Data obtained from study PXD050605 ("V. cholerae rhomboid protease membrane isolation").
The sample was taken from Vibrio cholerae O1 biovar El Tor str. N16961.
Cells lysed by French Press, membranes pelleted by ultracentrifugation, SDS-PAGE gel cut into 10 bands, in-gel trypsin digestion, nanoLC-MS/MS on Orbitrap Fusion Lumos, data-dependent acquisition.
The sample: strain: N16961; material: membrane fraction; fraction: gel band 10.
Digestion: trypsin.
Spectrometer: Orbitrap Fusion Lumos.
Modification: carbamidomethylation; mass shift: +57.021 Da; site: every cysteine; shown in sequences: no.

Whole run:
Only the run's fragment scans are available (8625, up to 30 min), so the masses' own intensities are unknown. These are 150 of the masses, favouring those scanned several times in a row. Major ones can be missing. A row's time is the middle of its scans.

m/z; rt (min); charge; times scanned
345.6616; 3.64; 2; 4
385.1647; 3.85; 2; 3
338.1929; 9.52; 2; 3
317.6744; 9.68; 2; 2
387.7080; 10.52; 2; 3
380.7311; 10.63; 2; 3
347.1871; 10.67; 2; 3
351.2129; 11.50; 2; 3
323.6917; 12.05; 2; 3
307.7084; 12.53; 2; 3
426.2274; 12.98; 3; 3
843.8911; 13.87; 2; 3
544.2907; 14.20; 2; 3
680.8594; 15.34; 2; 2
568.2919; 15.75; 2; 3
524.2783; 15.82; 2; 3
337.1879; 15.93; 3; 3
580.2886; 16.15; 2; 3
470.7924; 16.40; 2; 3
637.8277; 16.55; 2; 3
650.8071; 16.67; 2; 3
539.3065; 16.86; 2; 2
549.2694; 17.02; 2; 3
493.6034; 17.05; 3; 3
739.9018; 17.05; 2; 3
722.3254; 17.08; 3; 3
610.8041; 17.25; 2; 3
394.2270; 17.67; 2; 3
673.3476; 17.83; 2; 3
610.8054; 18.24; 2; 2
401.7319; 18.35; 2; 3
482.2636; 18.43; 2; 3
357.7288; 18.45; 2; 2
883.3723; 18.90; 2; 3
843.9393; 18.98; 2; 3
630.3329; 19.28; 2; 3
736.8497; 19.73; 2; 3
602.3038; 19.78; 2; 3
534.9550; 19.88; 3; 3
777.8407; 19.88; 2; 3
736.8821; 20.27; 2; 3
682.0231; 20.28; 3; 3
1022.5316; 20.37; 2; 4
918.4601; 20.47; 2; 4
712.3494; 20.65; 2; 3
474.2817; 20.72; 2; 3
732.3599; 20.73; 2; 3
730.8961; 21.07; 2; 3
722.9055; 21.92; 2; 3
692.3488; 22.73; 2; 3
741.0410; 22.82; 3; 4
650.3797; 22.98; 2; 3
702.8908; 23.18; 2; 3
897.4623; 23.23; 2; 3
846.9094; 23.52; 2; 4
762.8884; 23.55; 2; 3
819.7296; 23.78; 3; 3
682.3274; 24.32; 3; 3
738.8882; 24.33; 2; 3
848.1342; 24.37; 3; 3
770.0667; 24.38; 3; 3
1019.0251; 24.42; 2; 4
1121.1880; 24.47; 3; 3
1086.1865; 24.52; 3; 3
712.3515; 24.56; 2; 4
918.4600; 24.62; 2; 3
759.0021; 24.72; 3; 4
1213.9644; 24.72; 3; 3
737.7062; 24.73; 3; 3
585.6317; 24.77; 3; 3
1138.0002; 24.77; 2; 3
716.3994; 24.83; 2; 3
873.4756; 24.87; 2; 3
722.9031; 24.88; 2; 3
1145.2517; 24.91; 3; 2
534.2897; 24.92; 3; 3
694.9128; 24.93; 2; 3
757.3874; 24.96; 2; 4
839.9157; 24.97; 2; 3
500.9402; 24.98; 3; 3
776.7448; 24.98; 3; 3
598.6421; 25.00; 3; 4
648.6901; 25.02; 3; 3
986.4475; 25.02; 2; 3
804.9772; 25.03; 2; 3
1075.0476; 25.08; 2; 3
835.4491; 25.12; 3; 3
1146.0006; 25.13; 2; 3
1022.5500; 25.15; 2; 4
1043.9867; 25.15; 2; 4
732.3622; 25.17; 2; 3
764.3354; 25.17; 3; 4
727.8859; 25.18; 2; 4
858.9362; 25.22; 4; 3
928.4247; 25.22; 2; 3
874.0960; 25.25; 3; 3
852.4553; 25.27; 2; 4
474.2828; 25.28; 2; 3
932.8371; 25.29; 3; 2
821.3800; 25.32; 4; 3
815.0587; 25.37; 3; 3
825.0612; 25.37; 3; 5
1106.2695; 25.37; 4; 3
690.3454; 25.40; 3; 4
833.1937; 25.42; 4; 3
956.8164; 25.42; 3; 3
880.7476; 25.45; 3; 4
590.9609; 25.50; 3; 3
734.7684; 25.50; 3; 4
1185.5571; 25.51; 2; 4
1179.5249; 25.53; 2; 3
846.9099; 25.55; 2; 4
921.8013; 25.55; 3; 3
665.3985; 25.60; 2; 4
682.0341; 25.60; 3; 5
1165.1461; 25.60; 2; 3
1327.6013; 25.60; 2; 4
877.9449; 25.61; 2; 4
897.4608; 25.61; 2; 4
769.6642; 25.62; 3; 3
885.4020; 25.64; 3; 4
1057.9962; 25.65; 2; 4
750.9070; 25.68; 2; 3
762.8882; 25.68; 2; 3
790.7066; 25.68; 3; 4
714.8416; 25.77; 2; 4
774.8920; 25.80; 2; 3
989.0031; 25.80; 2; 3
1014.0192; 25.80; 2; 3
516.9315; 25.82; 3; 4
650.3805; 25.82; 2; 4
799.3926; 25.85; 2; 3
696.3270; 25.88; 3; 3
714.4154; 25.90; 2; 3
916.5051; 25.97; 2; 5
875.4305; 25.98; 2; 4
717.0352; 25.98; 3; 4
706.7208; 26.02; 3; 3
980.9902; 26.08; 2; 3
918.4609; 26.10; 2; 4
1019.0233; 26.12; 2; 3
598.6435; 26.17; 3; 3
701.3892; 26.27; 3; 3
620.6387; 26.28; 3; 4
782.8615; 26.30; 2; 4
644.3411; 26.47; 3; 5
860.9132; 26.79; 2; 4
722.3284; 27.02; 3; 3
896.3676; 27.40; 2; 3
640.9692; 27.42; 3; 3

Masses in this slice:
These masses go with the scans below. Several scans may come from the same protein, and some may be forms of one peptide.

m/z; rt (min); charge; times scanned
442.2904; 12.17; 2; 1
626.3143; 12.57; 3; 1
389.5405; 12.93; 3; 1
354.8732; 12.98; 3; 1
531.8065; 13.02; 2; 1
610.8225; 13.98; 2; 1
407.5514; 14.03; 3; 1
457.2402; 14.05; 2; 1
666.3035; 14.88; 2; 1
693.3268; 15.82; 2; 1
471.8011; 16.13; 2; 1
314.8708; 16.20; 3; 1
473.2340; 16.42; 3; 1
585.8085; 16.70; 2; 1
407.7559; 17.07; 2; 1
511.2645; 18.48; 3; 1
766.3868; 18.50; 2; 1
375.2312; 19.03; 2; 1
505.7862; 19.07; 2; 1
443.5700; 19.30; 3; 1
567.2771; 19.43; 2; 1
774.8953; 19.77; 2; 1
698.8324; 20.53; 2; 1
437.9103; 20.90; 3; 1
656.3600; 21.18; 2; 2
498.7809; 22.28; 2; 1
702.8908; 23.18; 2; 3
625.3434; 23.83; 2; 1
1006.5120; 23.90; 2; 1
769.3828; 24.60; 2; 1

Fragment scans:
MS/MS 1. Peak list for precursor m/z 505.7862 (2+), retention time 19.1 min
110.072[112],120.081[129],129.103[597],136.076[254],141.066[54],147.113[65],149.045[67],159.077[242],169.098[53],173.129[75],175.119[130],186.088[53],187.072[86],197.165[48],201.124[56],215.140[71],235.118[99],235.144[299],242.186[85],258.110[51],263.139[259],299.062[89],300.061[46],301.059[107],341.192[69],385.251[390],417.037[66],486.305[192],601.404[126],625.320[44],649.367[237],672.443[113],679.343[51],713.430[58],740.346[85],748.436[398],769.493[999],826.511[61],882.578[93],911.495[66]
Likeliest peptide: VYVYPTLR, high
Assignments:
  136.076 Imm-Y
  175.119 y1+
  235.144 a2+
  263.139 b2+
  486.305 y4+
  649.367 y5+
  748.436 y6+
  911.495 y7+
Probably co-isolated: KLPASIILR, charge 2, m/z 505.84; its peaks: b2+ 242.186, y5+ 601.404, y6+ 672.443, y7+ 769.493, y8+ 882.578

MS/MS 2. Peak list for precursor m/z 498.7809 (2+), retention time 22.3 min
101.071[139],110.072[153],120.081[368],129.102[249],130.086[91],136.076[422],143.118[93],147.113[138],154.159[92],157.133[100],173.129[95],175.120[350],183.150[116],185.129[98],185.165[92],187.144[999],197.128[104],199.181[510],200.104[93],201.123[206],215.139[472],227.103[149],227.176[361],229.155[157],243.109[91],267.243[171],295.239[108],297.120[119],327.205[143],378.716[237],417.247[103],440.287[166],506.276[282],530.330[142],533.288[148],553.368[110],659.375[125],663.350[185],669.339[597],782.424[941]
Likeliest peptide: TLLYSMLR, high
Assignments:
  136.076 Imm-Y
  175.120 y1+
  187.144 a2+
  197.128 b2-H2O+
  199.181 int. LL-CO
  215.139 b2+
  227.176 int. LL
  506.276 y4+
  669.339 y5+
  782.424 y6+

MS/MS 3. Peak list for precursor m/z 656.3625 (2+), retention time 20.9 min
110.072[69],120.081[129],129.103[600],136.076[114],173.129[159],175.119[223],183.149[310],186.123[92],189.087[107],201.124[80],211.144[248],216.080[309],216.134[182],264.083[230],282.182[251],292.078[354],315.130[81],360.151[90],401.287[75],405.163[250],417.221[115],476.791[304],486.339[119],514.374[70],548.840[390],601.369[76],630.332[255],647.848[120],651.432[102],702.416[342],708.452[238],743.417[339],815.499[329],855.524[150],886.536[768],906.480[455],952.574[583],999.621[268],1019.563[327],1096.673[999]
Likeliest peptide: TSGNPFGHIILR, high
Assignments:
  110.072 Imm-H
  120.081 Imm-F
  175.119 y1+
  189.087 b2+
  360.151 b4+
  401.287 y3+
  476.791 y8++
  514.374 y4+
  647.848 prec-NH3++
  651.432 y5+
  708.452 y6+
  855.524 y7+
  952.574 y8+

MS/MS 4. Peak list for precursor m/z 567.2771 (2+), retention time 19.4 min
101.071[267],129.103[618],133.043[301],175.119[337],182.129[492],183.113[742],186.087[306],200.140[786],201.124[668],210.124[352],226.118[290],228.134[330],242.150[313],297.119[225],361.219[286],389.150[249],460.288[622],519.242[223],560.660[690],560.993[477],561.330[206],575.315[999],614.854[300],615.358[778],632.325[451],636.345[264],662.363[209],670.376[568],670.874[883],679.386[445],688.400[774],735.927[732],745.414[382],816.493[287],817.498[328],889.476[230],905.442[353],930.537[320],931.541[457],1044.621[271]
Likeliest peptide: DLCLIEDQK, fairly high
Assignments:
  101.071 Imm-Q
  129.103 y1-H2O+
  133.043 Imm-C(cam)
  201.124 a2+
  389.150 b3+
  519.242 y4+
  632.325 y5+
  745.414 y6+
  905.442 y7+
Probably co-isolated: QVIQGQLNKLDVVSR, charge 3, m/z 566.33; its peaks: y1+ 175.119, b2+ 228.134, y3+ 361.219, y4+ 460.288, y5+ 575.315, y6+ 688.400, y7+ 816.493, y8+ 930.537

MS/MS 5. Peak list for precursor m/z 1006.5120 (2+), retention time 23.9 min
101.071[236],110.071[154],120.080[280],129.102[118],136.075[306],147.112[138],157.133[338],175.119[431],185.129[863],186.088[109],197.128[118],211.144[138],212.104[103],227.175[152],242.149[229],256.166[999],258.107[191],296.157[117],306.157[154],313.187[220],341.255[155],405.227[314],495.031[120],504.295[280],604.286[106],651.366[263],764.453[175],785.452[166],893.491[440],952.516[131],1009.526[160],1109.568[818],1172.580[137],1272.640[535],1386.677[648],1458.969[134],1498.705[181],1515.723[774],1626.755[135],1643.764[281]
Likeliest peptide: LAALQENYTDELFVVMR, high
Assignments:
  101.071 Imm-Q
  120.080 Imm-F
  136.075 Imm-Y
  157.133 a2+
  175.119 y1+
  185.129 b2+
  242.149 int. LQ
  256.166 b3+
  258.107 int. QE
  306.157 y2+
  313.187 int. ALQ
  405.227 y3+
  504.295 y4+
  651.366 y5+
  764.453 y6+
  893.491 y7+
  1109.568 y9+
  1272.640 y10+
  1386.677 y11+
  1498.705 y12-NH3+
  1515.723 y12+
  1626.755 y13-NH3+
  1643.764 y13+

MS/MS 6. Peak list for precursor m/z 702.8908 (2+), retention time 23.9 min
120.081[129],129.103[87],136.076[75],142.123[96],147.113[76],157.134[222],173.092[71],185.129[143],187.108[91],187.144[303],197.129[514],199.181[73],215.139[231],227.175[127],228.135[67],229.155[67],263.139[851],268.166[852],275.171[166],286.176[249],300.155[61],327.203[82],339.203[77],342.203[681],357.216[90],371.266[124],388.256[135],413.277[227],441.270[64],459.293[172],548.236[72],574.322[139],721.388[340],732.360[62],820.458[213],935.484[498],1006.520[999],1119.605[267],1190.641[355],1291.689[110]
Likeliest peptide: ITAIADVFDALGAK, medium / ITALADVFDALGAK, very low
Leucine and isoleucine cannot be told apart here.
Assignments under the best match:
  120.081 Imm-F
  129.103 y1-H2O+
  147.113 y1+
  157.134 int. AI-CO
  173.092 int. TA
  185.129 int. AI
  187.144 a2+
  197.129 b2-H2O+
  215.139 b2+
  268.166 b3-H2O+
  275.171 y3+
  286.176 b3+
  300.155 int. IAD
  357.216 int. TAIA
  388.256 y4+
  459.293 y5+
  574.322 y6+
  721.388 y7+
  820.458 y8+
  935.484 y9+
  1006.520 y10+
  1119.605 y11+
  1190.641 y12+
  1291.689 y13+

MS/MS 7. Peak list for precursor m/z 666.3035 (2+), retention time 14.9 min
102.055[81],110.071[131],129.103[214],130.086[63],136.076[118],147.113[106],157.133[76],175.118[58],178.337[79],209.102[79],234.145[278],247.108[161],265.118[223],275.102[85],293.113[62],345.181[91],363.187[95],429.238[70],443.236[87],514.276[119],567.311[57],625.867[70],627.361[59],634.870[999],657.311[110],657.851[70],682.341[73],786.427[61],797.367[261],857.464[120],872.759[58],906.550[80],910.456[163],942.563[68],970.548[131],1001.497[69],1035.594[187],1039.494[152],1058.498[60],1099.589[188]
Likeliest peptide: EYEIDDYKEK, high
Assignments:
  102.055 a1+
  129.103 y1-H2O+
  130.086 y1-NH3+
  136.076 Imm-Y
  147.113 y1+
  265.118 a2+
  275.102 b2-H2O+
  293.113 b2+
  567.311 y4+
  682.341 y5+
  797.367 y6+
  910.456 y7+
  1039.494 y8+
Probably co-isolated: LRQQLM[+15.9949]AIESK, charge 2, m/z 666.87; its peaks: y2+ 234.145, y3+ 363.187, b6+ 786.427, b7+ 857.464, b8+ 970.548, b9+ 1099.589

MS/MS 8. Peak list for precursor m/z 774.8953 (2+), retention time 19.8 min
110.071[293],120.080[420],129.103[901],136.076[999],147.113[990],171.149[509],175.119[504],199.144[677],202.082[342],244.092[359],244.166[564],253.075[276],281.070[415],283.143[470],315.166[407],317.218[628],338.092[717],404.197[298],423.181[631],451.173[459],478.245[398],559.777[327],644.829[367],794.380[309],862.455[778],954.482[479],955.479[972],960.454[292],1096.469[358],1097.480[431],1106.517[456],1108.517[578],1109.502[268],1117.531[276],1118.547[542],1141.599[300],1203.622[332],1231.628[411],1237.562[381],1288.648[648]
Likeliest peptide: VVIMDEPTSSLTEK, fairly high
Assignments:
  129.103 y1-H2O+
  147.113 y1+
  171.149 a2+
  199.144 b2+
  862.455 y8+
  1106.517 y10+
  1237.562 y11+

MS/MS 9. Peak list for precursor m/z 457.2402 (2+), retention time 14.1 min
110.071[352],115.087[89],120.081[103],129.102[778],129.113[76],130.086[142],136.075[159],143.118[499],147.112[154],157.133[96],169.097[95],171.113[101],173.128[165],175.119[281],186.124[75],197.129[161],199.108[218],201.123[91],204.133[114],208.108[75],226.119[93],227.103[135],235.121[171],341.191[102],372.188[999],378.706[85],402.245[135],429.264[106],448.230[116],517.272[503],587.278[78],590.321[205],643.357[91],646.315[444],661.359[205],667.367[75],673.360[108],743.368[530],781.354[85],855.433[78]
Likeliest peptide: GLPEDVQR, high
Assignments:
  129.113 Imm-R
  143.118 a2+
  171.113 b2+
  175.119 y1+
  199.108 int. PE-CO
  227.103 int. PE
  372.188 y6++
  402.245 y3+
  448.230 prec-H2O++
  517.272 y4+
  646.315 y5+
  743.368 y6+

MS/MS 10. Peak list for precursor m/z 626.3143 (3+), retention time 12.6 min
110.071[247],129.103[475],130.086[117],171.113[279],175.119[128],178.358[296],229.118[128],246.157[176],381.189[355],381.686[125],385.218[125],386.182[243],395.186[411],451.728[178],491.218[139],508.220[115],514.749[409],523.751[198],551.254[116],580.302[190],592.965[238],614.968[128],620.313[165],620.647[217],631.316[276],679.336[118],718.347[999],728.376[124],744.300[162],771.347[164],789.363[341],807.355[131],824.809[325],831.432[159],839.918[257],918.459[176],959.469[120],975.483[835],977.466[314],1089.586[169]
Likeliest peptide: TPSHQTHIGSLSGGNQQK, fairly high
Assignments:
  110.071 Imm-H
  129.103 y1-H2O+
  130.086 y1-NH3+
  171.113 a2+
  385.218 y3-H2O+
  386.182 b7-H2O++
  395.186 b7++
  451.728 b8++
  514.749 b10-H2O++
  523.751 b10++
  551.254 b5+
  580.302 b11++
  620.313 prec-H2O+++
  620.647 prec-H2O+++ 13C
  631.316 y6+
  718.347 y7+
  771.347 b7-H2O+
  789.363 b7+
  831.432 y8+
  839.918 y16++
  918.459 y9+
  959.469 b9+
  975.483 y10+

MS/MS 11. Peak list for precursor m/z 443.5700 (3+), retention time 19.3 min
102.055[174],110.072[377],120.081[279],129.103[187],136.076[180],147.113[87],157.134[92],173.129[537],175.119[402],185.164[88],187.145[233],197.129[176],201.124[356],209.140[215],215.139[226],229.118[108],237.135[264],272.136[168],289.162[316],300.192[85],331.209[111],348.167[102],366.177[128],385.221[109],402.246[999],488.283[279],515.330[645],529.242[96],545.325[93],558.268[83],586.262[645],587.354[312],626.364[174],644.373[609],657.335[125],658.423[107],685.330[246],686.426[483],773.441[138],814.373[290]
Likeliest peptide: HVEYGVEILNR, high
Assignments:
  102.055 Imm-E
  110.072 Imm-H
  136.076 Imm-Y
  175.119 y1+
  201.124 int. VE-CO
  209.140 a2+
  229.118 int. VE
  237.135 b2+
  272.136 y2-NH3+
  289.162 y2+
  348.167 b3-H2O+
  366.177 b3+
  385.221 y3-NH3+
  402.246 y3+
  515.330 y4+
  529.242 b4+
  558.268 a5+
  586.262 b5+
  626.364 y5-H2O+
  644.373 y5+
  657.335 a6+
  685.330 b6+
  814.373 b7+

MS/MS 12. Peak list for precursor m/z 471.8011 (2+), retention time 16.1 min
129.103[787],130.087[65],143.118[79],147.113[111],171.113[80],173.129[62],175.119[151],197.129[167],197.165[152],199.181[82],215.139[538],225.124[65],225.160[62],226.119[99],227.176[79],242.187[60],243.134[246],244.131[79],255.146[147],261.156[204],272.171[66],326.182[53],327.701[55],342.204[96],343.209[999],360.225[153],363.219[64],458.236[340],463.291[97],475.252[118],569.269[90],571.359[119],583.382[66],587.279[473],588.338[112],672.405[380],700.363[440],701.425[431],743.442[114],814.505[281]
Likeliest peptide: KLLLDVNK, high
Assignments:
  129.103 y1-H2O+
  130.087 y1-NH3+
  147.113 y1+
  225.160 b2-NH3+
  242.187 b2+
  244.131 y2-NH3+
  261.156 y2+
  342.204 int. LLD
  360.225 y3+
  463.291 prec-NH3++
  475.252 y4+
  583.382 b5+
  588.338 y5+
  701.425 y6+
  814.505 y7+
Probably co-isolated: ELLEDPAR, charge 2, m/z 471.75; its peaks: y1+ 175.119, b2+ 243.134, y3+ 343.209, y4+ 458.236, y5+ 587.279, y6+ 700.363

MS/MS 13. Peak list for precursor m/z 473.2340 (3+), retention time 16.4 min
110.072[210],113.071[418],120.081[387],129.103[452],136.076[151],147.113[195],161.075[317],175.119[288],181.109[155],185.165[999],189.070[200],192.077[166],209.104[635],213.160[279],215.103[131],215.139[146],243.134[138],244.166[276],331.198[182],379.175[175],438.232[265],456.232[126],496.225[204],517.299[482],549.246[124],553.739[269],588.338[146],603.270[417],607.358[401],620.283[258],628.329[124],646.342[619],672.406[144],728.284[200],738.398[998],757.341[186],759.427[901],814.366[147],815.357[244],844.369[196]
Likeliest peptide: LVVDFSHANCQK, high
Assignments:
  110.072 Imm-H
  120.081 Imm-F
  129.103 y1-H2O+
  147.113 y1+
  185.165 a2+
  213.160 b2+
  379.175 y6++
  496.225 y8++
  549.246 y4+
  553.739 y9++
  603.270 y10++
  620.283 y5+
  757.341 y6+
  844.369 y7+

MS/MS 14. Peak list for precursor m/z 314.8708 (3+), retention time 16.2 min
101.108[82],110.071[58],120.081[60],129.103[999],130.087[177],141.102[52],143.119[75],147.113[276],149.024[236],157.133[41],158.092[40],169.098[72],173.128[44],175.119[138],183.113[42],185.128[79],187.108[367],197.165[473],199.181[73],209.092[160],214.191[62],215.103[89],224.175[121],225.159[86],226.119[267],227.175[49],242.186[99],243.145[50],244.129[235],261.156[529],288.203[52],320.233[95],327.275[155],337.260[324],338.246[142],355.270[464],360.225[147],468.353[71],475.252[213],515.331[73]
The same neutral mass as scan 12, at another charge and at about the same time. Recurring here: scan 12's b2+, y1+, y2+, y3+ and y4+.
Likeliest peptide: KLLLDVNK, high
Assignments:
  101.108 a1+
  129.103 y1-H2O+
  130.087 y1-NH3+
  147.113 y1+
  187.108 int. DV-CO
  199.181 int. LL-CO
  214.191 a2+
  215.103 int. DV
  224.175 b2-H2O+
  225.159 b2-NH3+
  227.175 int. LL
  242.186 b2+
  243.145 y2-H2O+
  244.129 y2-NH3+
  261.156 y2+
  327.275 a3+
  337.260 b3-H2O+
  338.246 b3-NH3+
  355.270 b3+
  360.225 y3+
  468.353 b4+
  475.252 y4+

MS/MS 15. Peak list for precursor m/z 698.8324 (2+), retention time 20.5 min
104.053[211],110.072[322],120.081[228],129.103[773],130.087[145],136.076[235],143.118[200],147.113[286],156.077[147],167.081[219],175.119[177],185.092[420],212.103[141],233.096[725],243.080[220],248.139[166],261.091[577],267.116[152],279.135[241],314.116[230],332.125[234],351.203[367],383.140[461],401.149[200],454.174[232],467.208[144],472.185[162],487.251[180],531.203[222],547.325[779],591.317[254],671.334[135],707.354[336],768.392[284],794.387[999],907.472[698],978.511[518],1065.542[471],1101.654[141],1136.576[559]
Likeliest peptide: EMASALSCPVGFK, high
Assignments:
  104.053 Imm-M
  120.081 Imm-F
  129.103 y1-H2O+
  130.087 y1-NH3+
  147.113 y1+
  233.096 a2+
  243.080 b2-H2O+
  261.091 b2+
  314.116 b3-H2O+
  332.125 b3+
  351.203 y3+
  401.149 b4-H2O+
  472.185 b5-H2O+
  547.325 y5+
  707.354 y6+
  794.387 y7+
  907.472 y8+
  978.511 y9+
  1065.542 y10+
  1136.576 y11+

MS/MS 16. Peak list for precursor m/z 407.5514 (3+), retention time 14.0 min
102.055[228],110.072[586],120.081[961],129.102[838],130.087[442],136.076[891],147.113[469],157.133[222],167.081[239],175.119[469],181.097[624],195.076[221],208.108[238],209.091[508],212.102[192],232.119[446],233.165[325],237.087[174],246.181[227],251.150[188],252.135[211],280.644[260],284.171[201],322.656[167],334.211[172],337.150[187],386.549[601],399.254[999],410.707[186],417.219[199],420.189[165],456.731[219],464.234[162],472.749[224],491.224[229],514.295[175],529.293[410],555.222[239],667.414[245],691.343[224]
Likeliest peptide: YIREELQNR, high
Assignments:
  102.055 Imm-E
  136.076 Imm-Y
  175.119 y1+
  417.219 y3+
  464.234 y7-NH3++
  472.749 y7++
  529.293 y8++
  691.343 b5+

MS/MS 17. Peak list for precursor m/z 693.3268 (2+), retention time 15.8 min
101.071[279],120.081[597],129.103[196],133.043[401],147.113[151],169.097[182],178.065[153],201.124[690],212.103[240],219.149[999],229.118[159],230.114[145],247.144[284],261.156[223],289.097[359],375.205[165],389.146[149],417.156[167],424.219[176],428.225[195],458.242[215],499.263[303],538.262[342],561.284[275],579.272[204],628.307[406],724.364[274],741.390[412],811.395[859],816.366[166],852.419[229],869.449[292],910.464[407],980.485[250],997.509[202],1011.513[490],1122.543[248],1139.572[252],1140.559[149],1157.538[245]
Likeliest peptide: DICQQIEAGSHK, high
Assignments:
  101.071 Imm-Q
  129.103 y1-H2O+
  133.043 Imm-C(cam)
  147.113 y1+
  201.124 a2+
  229.118 b2+
  389.146 b3+
  417.156 int. CQQ
  428.225 y4+
  499.263 y5+
  579.272 y10++
  628.307 y6+
  724.364 y7-NH3+
  741.390 y7+
  852.419 y8-NH3+
  869.449 y8+
  980.485 y9-NH3+
  997.509 y9+
  1157.538 y10+
Probably co-isolated: FVQTVSSVNYNK, charge 2, m/z 693.36; its peaks: b2+ 247.144, y2+ 261.156, b3+ 375.205, y3+ 424.219, y4+ 538.262, y7+ 811.395, y8+ 910.464, y9+ 1011.513, y10+ 1139.572

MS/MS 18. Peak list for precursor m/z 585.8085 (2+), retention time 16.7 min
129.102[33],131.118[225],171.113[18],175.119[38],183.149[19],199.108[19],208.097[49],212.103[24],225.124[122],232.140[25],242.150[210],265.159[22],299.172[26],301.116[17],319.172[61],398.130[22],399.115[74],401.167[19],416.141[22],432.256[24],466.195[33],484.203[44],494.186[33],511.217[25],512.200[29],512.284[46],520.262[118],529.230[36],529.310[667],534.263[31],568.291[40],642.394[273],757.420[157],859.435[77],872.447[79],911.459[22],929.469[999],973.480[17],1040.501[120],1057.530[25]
Likeliest peptide: LQGDDIPISGR, high
Assignments:
  175.119 y1+
  225.124 b2-NH3+
  232.140 y2+
  242.150 b2+
  265.159 y5++
  299.172 b3+
  301.116 int. QGD
  319.172 y3+
  401.167 int. GDDI
  416.141 int. QGDD
  432.256 y4+
  511.217 b5-H2O+
  512.200 b5-NH3+
  512.284 y5-NH3+
  520.262 y10-H2O++
  529.230 b5+
  529.310 y5+
  642.394 y6+
  757.420 y7+
  872.447 y8+
  911.459 y9-H2O+
  929.469 y9+
  1040.501 y10-NH3+
  1057.530 y10+

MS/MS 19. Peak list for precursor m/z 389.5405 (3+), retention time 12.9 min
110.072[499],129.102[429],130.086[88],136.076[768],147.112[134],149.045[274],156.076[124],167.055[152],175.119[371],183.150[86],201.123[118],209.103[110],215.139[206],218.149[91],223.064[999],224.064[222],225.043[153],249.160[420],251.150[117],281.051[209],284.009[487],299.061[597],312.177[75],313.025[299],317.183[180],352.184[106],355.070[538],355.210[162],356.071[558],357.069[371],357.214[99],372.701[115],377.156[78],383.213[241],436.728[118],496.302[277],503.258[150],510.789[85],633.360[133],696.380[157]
Likeliest peptide: YIEQHLAHR, high
Assignments:
  110.072 Imm-H
  136.076 Imm-Y
  175.119 y1+
  249.160 a2+
  312.177 y2+
  317.183 y5++
  372.701 y6-NH3++
  383.213 y3+
  436.728 y7-H2O++
  496.302 y4+
  633.360 y5+

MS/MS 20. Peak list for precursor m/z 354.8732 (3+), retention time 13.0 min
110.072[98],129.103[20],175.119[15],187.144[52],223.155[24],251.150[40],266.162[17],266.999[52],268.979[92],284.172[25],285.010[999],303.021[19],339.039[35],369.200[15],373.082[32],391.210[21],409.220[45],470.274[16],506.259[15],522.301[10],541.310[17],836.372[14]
Likeliest peptide: HISALASVHK, high
Assignments:
  110.072 Imm-H
  129.103 y1-H2O+
  223.155 a2+
  251.150 b2+
  266.162 y2-H2O+
  284.172 y2+
  391.210 b4-H2O+
  409.220 b4+
  470.274 y4+
  522.301 b5+
  541.310 y5+

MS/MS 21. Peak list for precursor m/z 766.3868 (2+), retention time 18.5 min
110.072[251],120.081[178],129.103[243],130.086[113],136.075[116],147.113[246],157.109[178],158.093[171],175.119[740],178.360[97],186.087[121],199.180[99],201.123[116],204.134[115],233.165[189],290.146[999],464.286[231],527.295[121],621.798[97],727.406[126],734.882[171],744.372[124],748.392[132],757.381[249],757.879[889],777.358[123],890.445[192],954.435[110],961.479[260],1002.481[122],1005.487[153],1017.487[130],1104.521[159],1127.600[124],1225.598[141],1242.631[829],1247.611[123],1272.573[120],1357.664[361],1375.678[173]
Likeliest peptide: RQIESILTGEDDR, high
Assignments:
  157.109 y1-H2O+
  158.093 y1-NH3+
  175.119 y1+
  201.123 int. SI
  290.146 y2+
  527.295 b4+
  727.406 b6+
  757.381 prec-H2O++
  757.879 prec-NH3++
  1005.487 y9+
  1127.600 b10+
  1225.598 b11-NH3+
  1242.631 b11+
  1247.611 y11+
  1357.664 b12+
  1375.678 y12+

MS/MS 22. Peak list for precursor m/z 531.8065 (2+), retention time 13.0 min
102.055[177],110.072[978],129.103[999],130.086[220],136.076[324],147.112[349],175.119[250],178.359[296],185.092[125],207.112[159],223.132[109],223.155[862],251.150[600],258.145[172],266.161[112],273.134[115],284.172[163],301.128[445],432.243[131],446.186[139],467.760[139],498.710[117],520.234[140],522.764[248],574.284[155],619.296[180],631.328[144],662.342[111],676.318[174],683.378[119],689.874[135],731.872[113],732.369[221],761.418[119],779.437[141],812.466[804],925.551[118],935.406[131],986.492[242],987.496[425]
Likeliest peptide: HISALASVHK, fairly high
Assignments:
  110.072 Imm-H
  129.103 y1-H2O+
  130.086 y1-NH3+
  147.112 y1+
  223.155 a2+
  251.150 b2+
  258.145 int. ASV
  266.161 y2-H2O+
  284.172 y2+
  761.418 b8-H2O+
  779.437 b8+
  812.466 y8+
  925.551 y9+

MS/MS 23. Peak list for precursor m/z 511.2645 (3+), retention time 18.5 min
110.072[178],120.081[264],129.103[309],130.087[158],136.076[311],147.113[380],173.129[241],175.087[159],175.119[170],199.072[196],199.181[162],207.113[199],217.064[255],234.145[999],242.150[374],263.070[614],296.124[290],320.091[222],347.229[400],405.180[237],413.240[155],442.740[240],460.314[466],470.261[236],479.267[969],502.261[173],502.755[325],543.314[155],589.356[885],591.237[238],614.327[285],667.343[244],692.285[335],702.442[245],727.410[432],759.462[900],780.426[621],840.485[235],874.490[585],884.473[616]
Likeliest peptide: RQIESILTGEDDR, high
Assignments:
  175.119 y1+
  296.124 y5++
  591.237 y5+
  614.327 b5+
  692.285 y6+
  727.410 b6+
  840.485 b7+

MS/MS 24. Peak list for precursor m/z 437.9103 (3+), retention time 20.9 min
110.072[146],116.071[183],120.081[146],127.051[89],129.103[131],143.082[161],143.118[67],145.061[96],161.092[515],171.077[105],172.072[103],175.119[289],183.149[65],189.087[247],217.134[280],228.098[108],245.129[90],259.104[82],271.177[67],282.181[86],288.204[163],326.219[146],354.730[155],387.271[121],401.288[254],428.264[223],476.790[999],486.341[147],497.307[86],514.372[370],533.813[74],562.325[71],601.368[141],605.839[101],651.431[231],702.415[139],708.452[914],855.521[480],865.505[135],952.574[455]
The same neutral mass as scan 3, in a different charge state and at about the same time. Recurring here: that scan's y1+, y3+, y4+, y5+, y6+, y7+, y8+ and y8++.
Likeliest peptide: TSGNPFGHIILR, high
Assignments:
  110.072 Imm-H
  120.081 Imm-F
  127.051 int. SG-H2O
  145.061 int. SG
  161.092 a2+
  171.077 b2-H2O+
  172.072 int. GN
  175.119 y1+
  189.087 b2+
  217.134 int. PF-CO
  228.098 b3-H2O+
  245.129 int. PF
  259.104 int. SGN
  271.177 y2-NH3+
  288.204 y2+
  326.219 y5++
  354.730 y6++
  401.288 y3+
  428.264 y7++
  476.790 y8++
  514.372 y4+
  533.813 y9++
  562.325 y10++
  605.839 y11++
  651.431 y5+
  708.452 y6+
  855.521 y7+
  952.574 y8+

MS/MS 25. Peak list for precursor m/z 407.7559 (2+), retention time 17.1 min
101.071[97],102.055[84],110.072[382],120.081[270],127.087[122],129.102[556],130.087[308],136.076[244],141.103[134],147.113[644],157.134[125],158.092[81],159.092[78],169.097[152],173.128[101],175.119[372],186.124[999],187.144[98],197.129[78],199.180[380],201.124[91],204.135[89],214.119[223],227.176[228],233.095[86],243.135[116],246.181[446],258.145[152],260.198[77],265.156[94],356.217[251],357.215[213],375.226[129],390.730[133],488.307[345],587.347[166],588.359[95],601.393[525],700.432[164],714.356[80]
Likeliest peptide: NVILEVK, high
Assignments:
  102.055 Imm-E
  129.102 y1-H2O+
  130.087 y1-NH3+
  147.113 y1+
  186.124 a2+
  199.180 int. IL-CO
  214.119 b2+
  227.176 int. IL
  243.135 int. LE
  246.181 y2+
  356.217 int. ILE
  357.215 y3-H2O+
  375.226 y3+
  488.307 y4+
  601.393 y5+

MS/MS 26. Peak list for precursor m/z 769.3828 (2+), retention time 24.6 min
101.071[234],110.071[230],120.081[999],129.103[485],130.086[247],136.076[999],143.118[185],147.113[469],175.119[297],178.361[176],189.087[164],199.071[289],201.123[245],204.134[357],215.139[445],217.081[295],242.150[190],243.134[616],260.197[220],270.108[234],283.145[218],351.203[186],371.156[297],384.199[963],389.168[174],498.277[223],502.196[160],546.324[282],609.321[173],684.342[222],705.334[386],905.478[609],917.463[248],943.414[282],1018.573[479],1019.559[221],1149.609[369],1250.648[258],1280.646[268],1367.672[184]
Likeliest peptide: DTATMLDMLAQSIK, high
Assignments:
  101.071 Imm-Q
  129.103 y1-H2O+
  130.086 y1-NH3+
  147.113 y1+
  189.087 a2+
  199.071 b2-H2O+
  217.081 b2+
  260.197 y2+
  270.108 b3-H2O+
  371.156 b4-H2O+
  389.168 b4+
  502.196 b5-H2O+
  546.324 y5+
  905.478 y8+
  1149.609 y10+
  1250.648 y11+

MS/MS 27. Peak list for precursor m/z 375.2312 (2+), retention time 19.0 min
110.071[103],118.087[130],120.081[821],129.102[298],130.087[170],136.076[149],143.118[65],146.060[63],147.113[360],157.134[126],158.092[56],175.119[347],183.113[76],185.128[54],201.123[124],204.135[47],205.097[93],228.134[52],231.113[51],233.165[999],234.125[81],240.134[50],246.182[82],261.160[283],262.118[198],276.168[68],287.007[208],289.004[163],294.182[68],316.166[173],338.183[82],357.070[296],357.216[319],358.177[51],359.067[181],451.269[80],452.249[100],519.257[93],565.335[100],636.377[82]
Likeliest peptide: LALTGFK, fairly high
Assignments:
  120.081 Imm-F
  129.102 y1-H2O+
  130.087 y1-NH3+
  147.113 y1+
  157.134 a2+
  185.128 b2+
  294.182 y2+
  452.249 y4+
  565.335 y5+
  636.377 y6+

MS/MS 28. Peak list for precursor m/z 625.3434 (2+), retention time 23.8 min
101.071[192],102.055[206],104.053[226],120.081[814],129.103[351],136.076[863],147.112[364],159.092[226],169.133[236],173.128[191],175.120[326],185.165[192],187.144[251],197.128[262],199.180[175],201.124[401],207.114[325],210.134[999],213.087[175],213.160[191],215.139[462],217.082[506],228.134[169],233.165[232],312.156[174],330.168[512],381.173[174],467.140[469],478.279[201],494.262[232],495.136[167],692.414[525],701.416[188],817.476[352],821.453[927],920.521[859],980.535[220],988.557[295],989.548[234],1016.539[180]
Likeliest peptide: TDIVETIFGVR, high
Assignments:
  102.055 Imm-E
  120.081 Imm-F
  175.120 y1+
  217.082 b2+
  312.156 b3-H2O+
  330.168 b3+
  478.279 y4+
  692.414 y6+
  821.453 y7+
  920.521 y8+

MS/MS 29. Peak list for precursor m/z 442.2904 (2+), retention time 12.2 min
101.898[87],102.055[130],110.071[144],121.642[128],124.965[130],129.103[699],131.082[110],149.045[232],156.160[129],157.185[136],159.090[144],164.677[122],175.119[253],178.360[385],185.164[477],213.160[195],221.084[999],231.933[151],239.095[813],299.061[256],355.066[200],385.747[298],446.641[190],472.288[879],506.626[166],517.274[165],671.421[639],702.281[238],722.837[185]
Likeliest peptide: no confident match

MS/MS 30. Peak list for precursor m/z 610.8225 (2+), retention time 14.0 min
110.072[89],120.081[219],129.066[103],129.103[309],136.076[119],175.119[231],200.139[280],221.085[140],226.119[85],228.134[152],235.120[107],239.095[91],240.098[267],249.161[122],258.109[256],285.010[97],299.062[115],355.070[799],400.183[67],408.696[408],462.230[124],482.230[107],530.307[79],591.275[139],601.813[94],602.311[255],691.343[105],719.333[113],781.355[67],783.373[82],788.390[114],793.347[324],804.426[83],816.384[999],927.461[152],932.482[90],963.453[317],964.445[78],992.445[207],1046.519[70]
Likeliest peptide: YIREELQNR, high
Assignments:
  136.076 Imm-Y
  175.119 y1+
  249.161 a2+
  530.307 y4+
  601.813 prec-H2O++
  602.311 prec-NH3++
  691.343 b5+
  788.390 y6+
  804.426 b6+
  927.461 y7-NH3+
  932.482 b7+
  1046.519 b8+
Probably co-isolated: EQFPQETADR, charge 2, m/z 610.78; its peaks: b2+ 258.109, y4+ 462.230, y5+ 591.275, y6+ 719.333, y7+ 816.384, y8+ 963.453

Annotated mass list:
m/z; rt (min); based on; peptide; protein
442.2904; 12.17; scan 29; unknown; -
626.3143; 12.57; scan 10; TPSHQTHIGSLSGGNQQK; mglA
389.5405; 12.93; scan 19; YIEQHLAHR; Transcriptional regulator, AraC/XylS family (Q9KKM9)
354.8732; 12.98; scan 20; HISALASVHK; Transcriptional regulator, AraC/XylS family (Q9KKM9)
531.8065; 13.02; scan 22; HISALASVHK; Transcriptional regulator, AraC/XylS family (Q9KKM9)
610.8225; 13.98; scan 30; YIREELQNR; VC_A0210
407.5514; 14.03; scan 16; YIREELQNR; VC_A0210
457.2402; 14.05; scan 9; GLPEDVQR; VC_A0210
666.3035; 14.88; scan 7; EYEIDDYKEK; VC_A0210
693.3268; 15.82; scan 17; DICQQIEAGSHK; Phospho-2-dehydro-3-deoxyheptonate aldolase (Q9KRX6)
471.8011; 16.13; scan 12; KLLLDVNK; Phospho-2-dehydro-3-deoxyheptonate aldolase (Q9KRX6)
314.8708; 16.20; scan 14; KLLLDVNK; Phospho-2-dehydro-3-deoxyheptonate aldolase (Q9KRX6)
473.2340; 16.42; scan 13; LVVDFSHANCQK; Phospho-2-dehydro-3-deoxyheptonate aldolase (Q9KRX6)
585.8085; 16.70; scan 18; LQGDDIPISGR; VC_A0210
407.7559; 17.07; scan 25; NVILEVK; mglA
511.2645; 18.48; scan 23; RQIESILTGEDDR; Phospho-2-dehydro-3-deoxyheptonate aldolase (Q9KRX6)
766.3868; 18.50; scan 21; RQIESILTGEDDR; Phospho-2-dehydro-3-deoxyheptonate aldolase (Q9KRX6)
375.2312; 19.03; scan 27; LALTGFK; VC_A0210
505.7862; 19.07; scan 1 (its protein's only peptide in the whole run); VYVYPTLR; DamX-related protein (Q9KNV3) (rests on one peptide)
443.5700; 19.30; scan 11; HVEYGVEILNR; VC_A0210
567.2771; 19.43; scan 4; DLCLIEDQK; VC_A0210
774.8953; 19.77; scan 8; VVIMDEPTSSLTEK; mglA
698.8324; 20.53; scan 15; EMASALSCPVGFK; Phospho-2-dehydro-3-deoxyheptonate aldolase (Q9KRX6)
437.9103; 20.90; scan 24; TSGNPFGHIILR; Phospho-2-dehydro-3-deoxyheptonate aldolase (Q9KRX6)
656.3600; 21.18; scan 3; TSGNPFGHIILR; Phospho-2-dehydro-3-deoxyheptonate aldolase (Q9KRX6)
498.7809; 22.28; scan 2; TLLYSMLR; VC_A0210
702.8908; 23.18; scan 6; ITAIADVFDALGAK (I or L uncertain); VC_A0210
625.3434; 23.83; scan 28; TDIVETIFGVR; mglA
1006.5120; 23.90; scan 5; LAALQENYTDELFVVMR; Phospho-2-dehydro-3-deoxyheptonate aldolase (Q9KRX6)
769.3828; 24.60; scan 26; DTATMLDMLAQSIK; Phospho-2-dehydro-3-deoxyheptonate aldolase (Q9KRX6)

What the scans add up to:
- Scans 2, 4, 6, 7, 9, 11, 16, 18, 27 and 30: 9 peptides of 3'3'-cGAMP-specific phosphodiesterase 2 (VC_A0210, Q9KMV8). These scans cover residues 52-58, 106-114, 136-145, 155-162, 166-174, 250-257, 411-421 and 450-474 of its 522 residues.
- Scans 3, 5, 12, 13, 14, 15, 17, 21, 23, 24 and 26: 8 peptides of Phospho-2-dehydro-3-deoxyheptonate aldolase (VC_1507, Q9KRX6). These scans cover residues 83-95, 118-134, 170-177, 216-228, 265-276, 305-316, 327-338 and 376-389 of its 395 residues.
- Scans 8, 10, 25 and 28: 4 peptides of Galactose/methyl galactoside import ATP-binding protein MglA (mglA, Q9KSD1). These scans cover residues 166-179, 259-265, 299-309 and 393-410 of its 502 residues.
- Scans 19, 20 and 22: 2 peptides of Transcriptional regulator, AraC/XylS family (VC_A1074, Q9KKM9). These scans cover residues 168-177 and 189-197 of its 287 residues.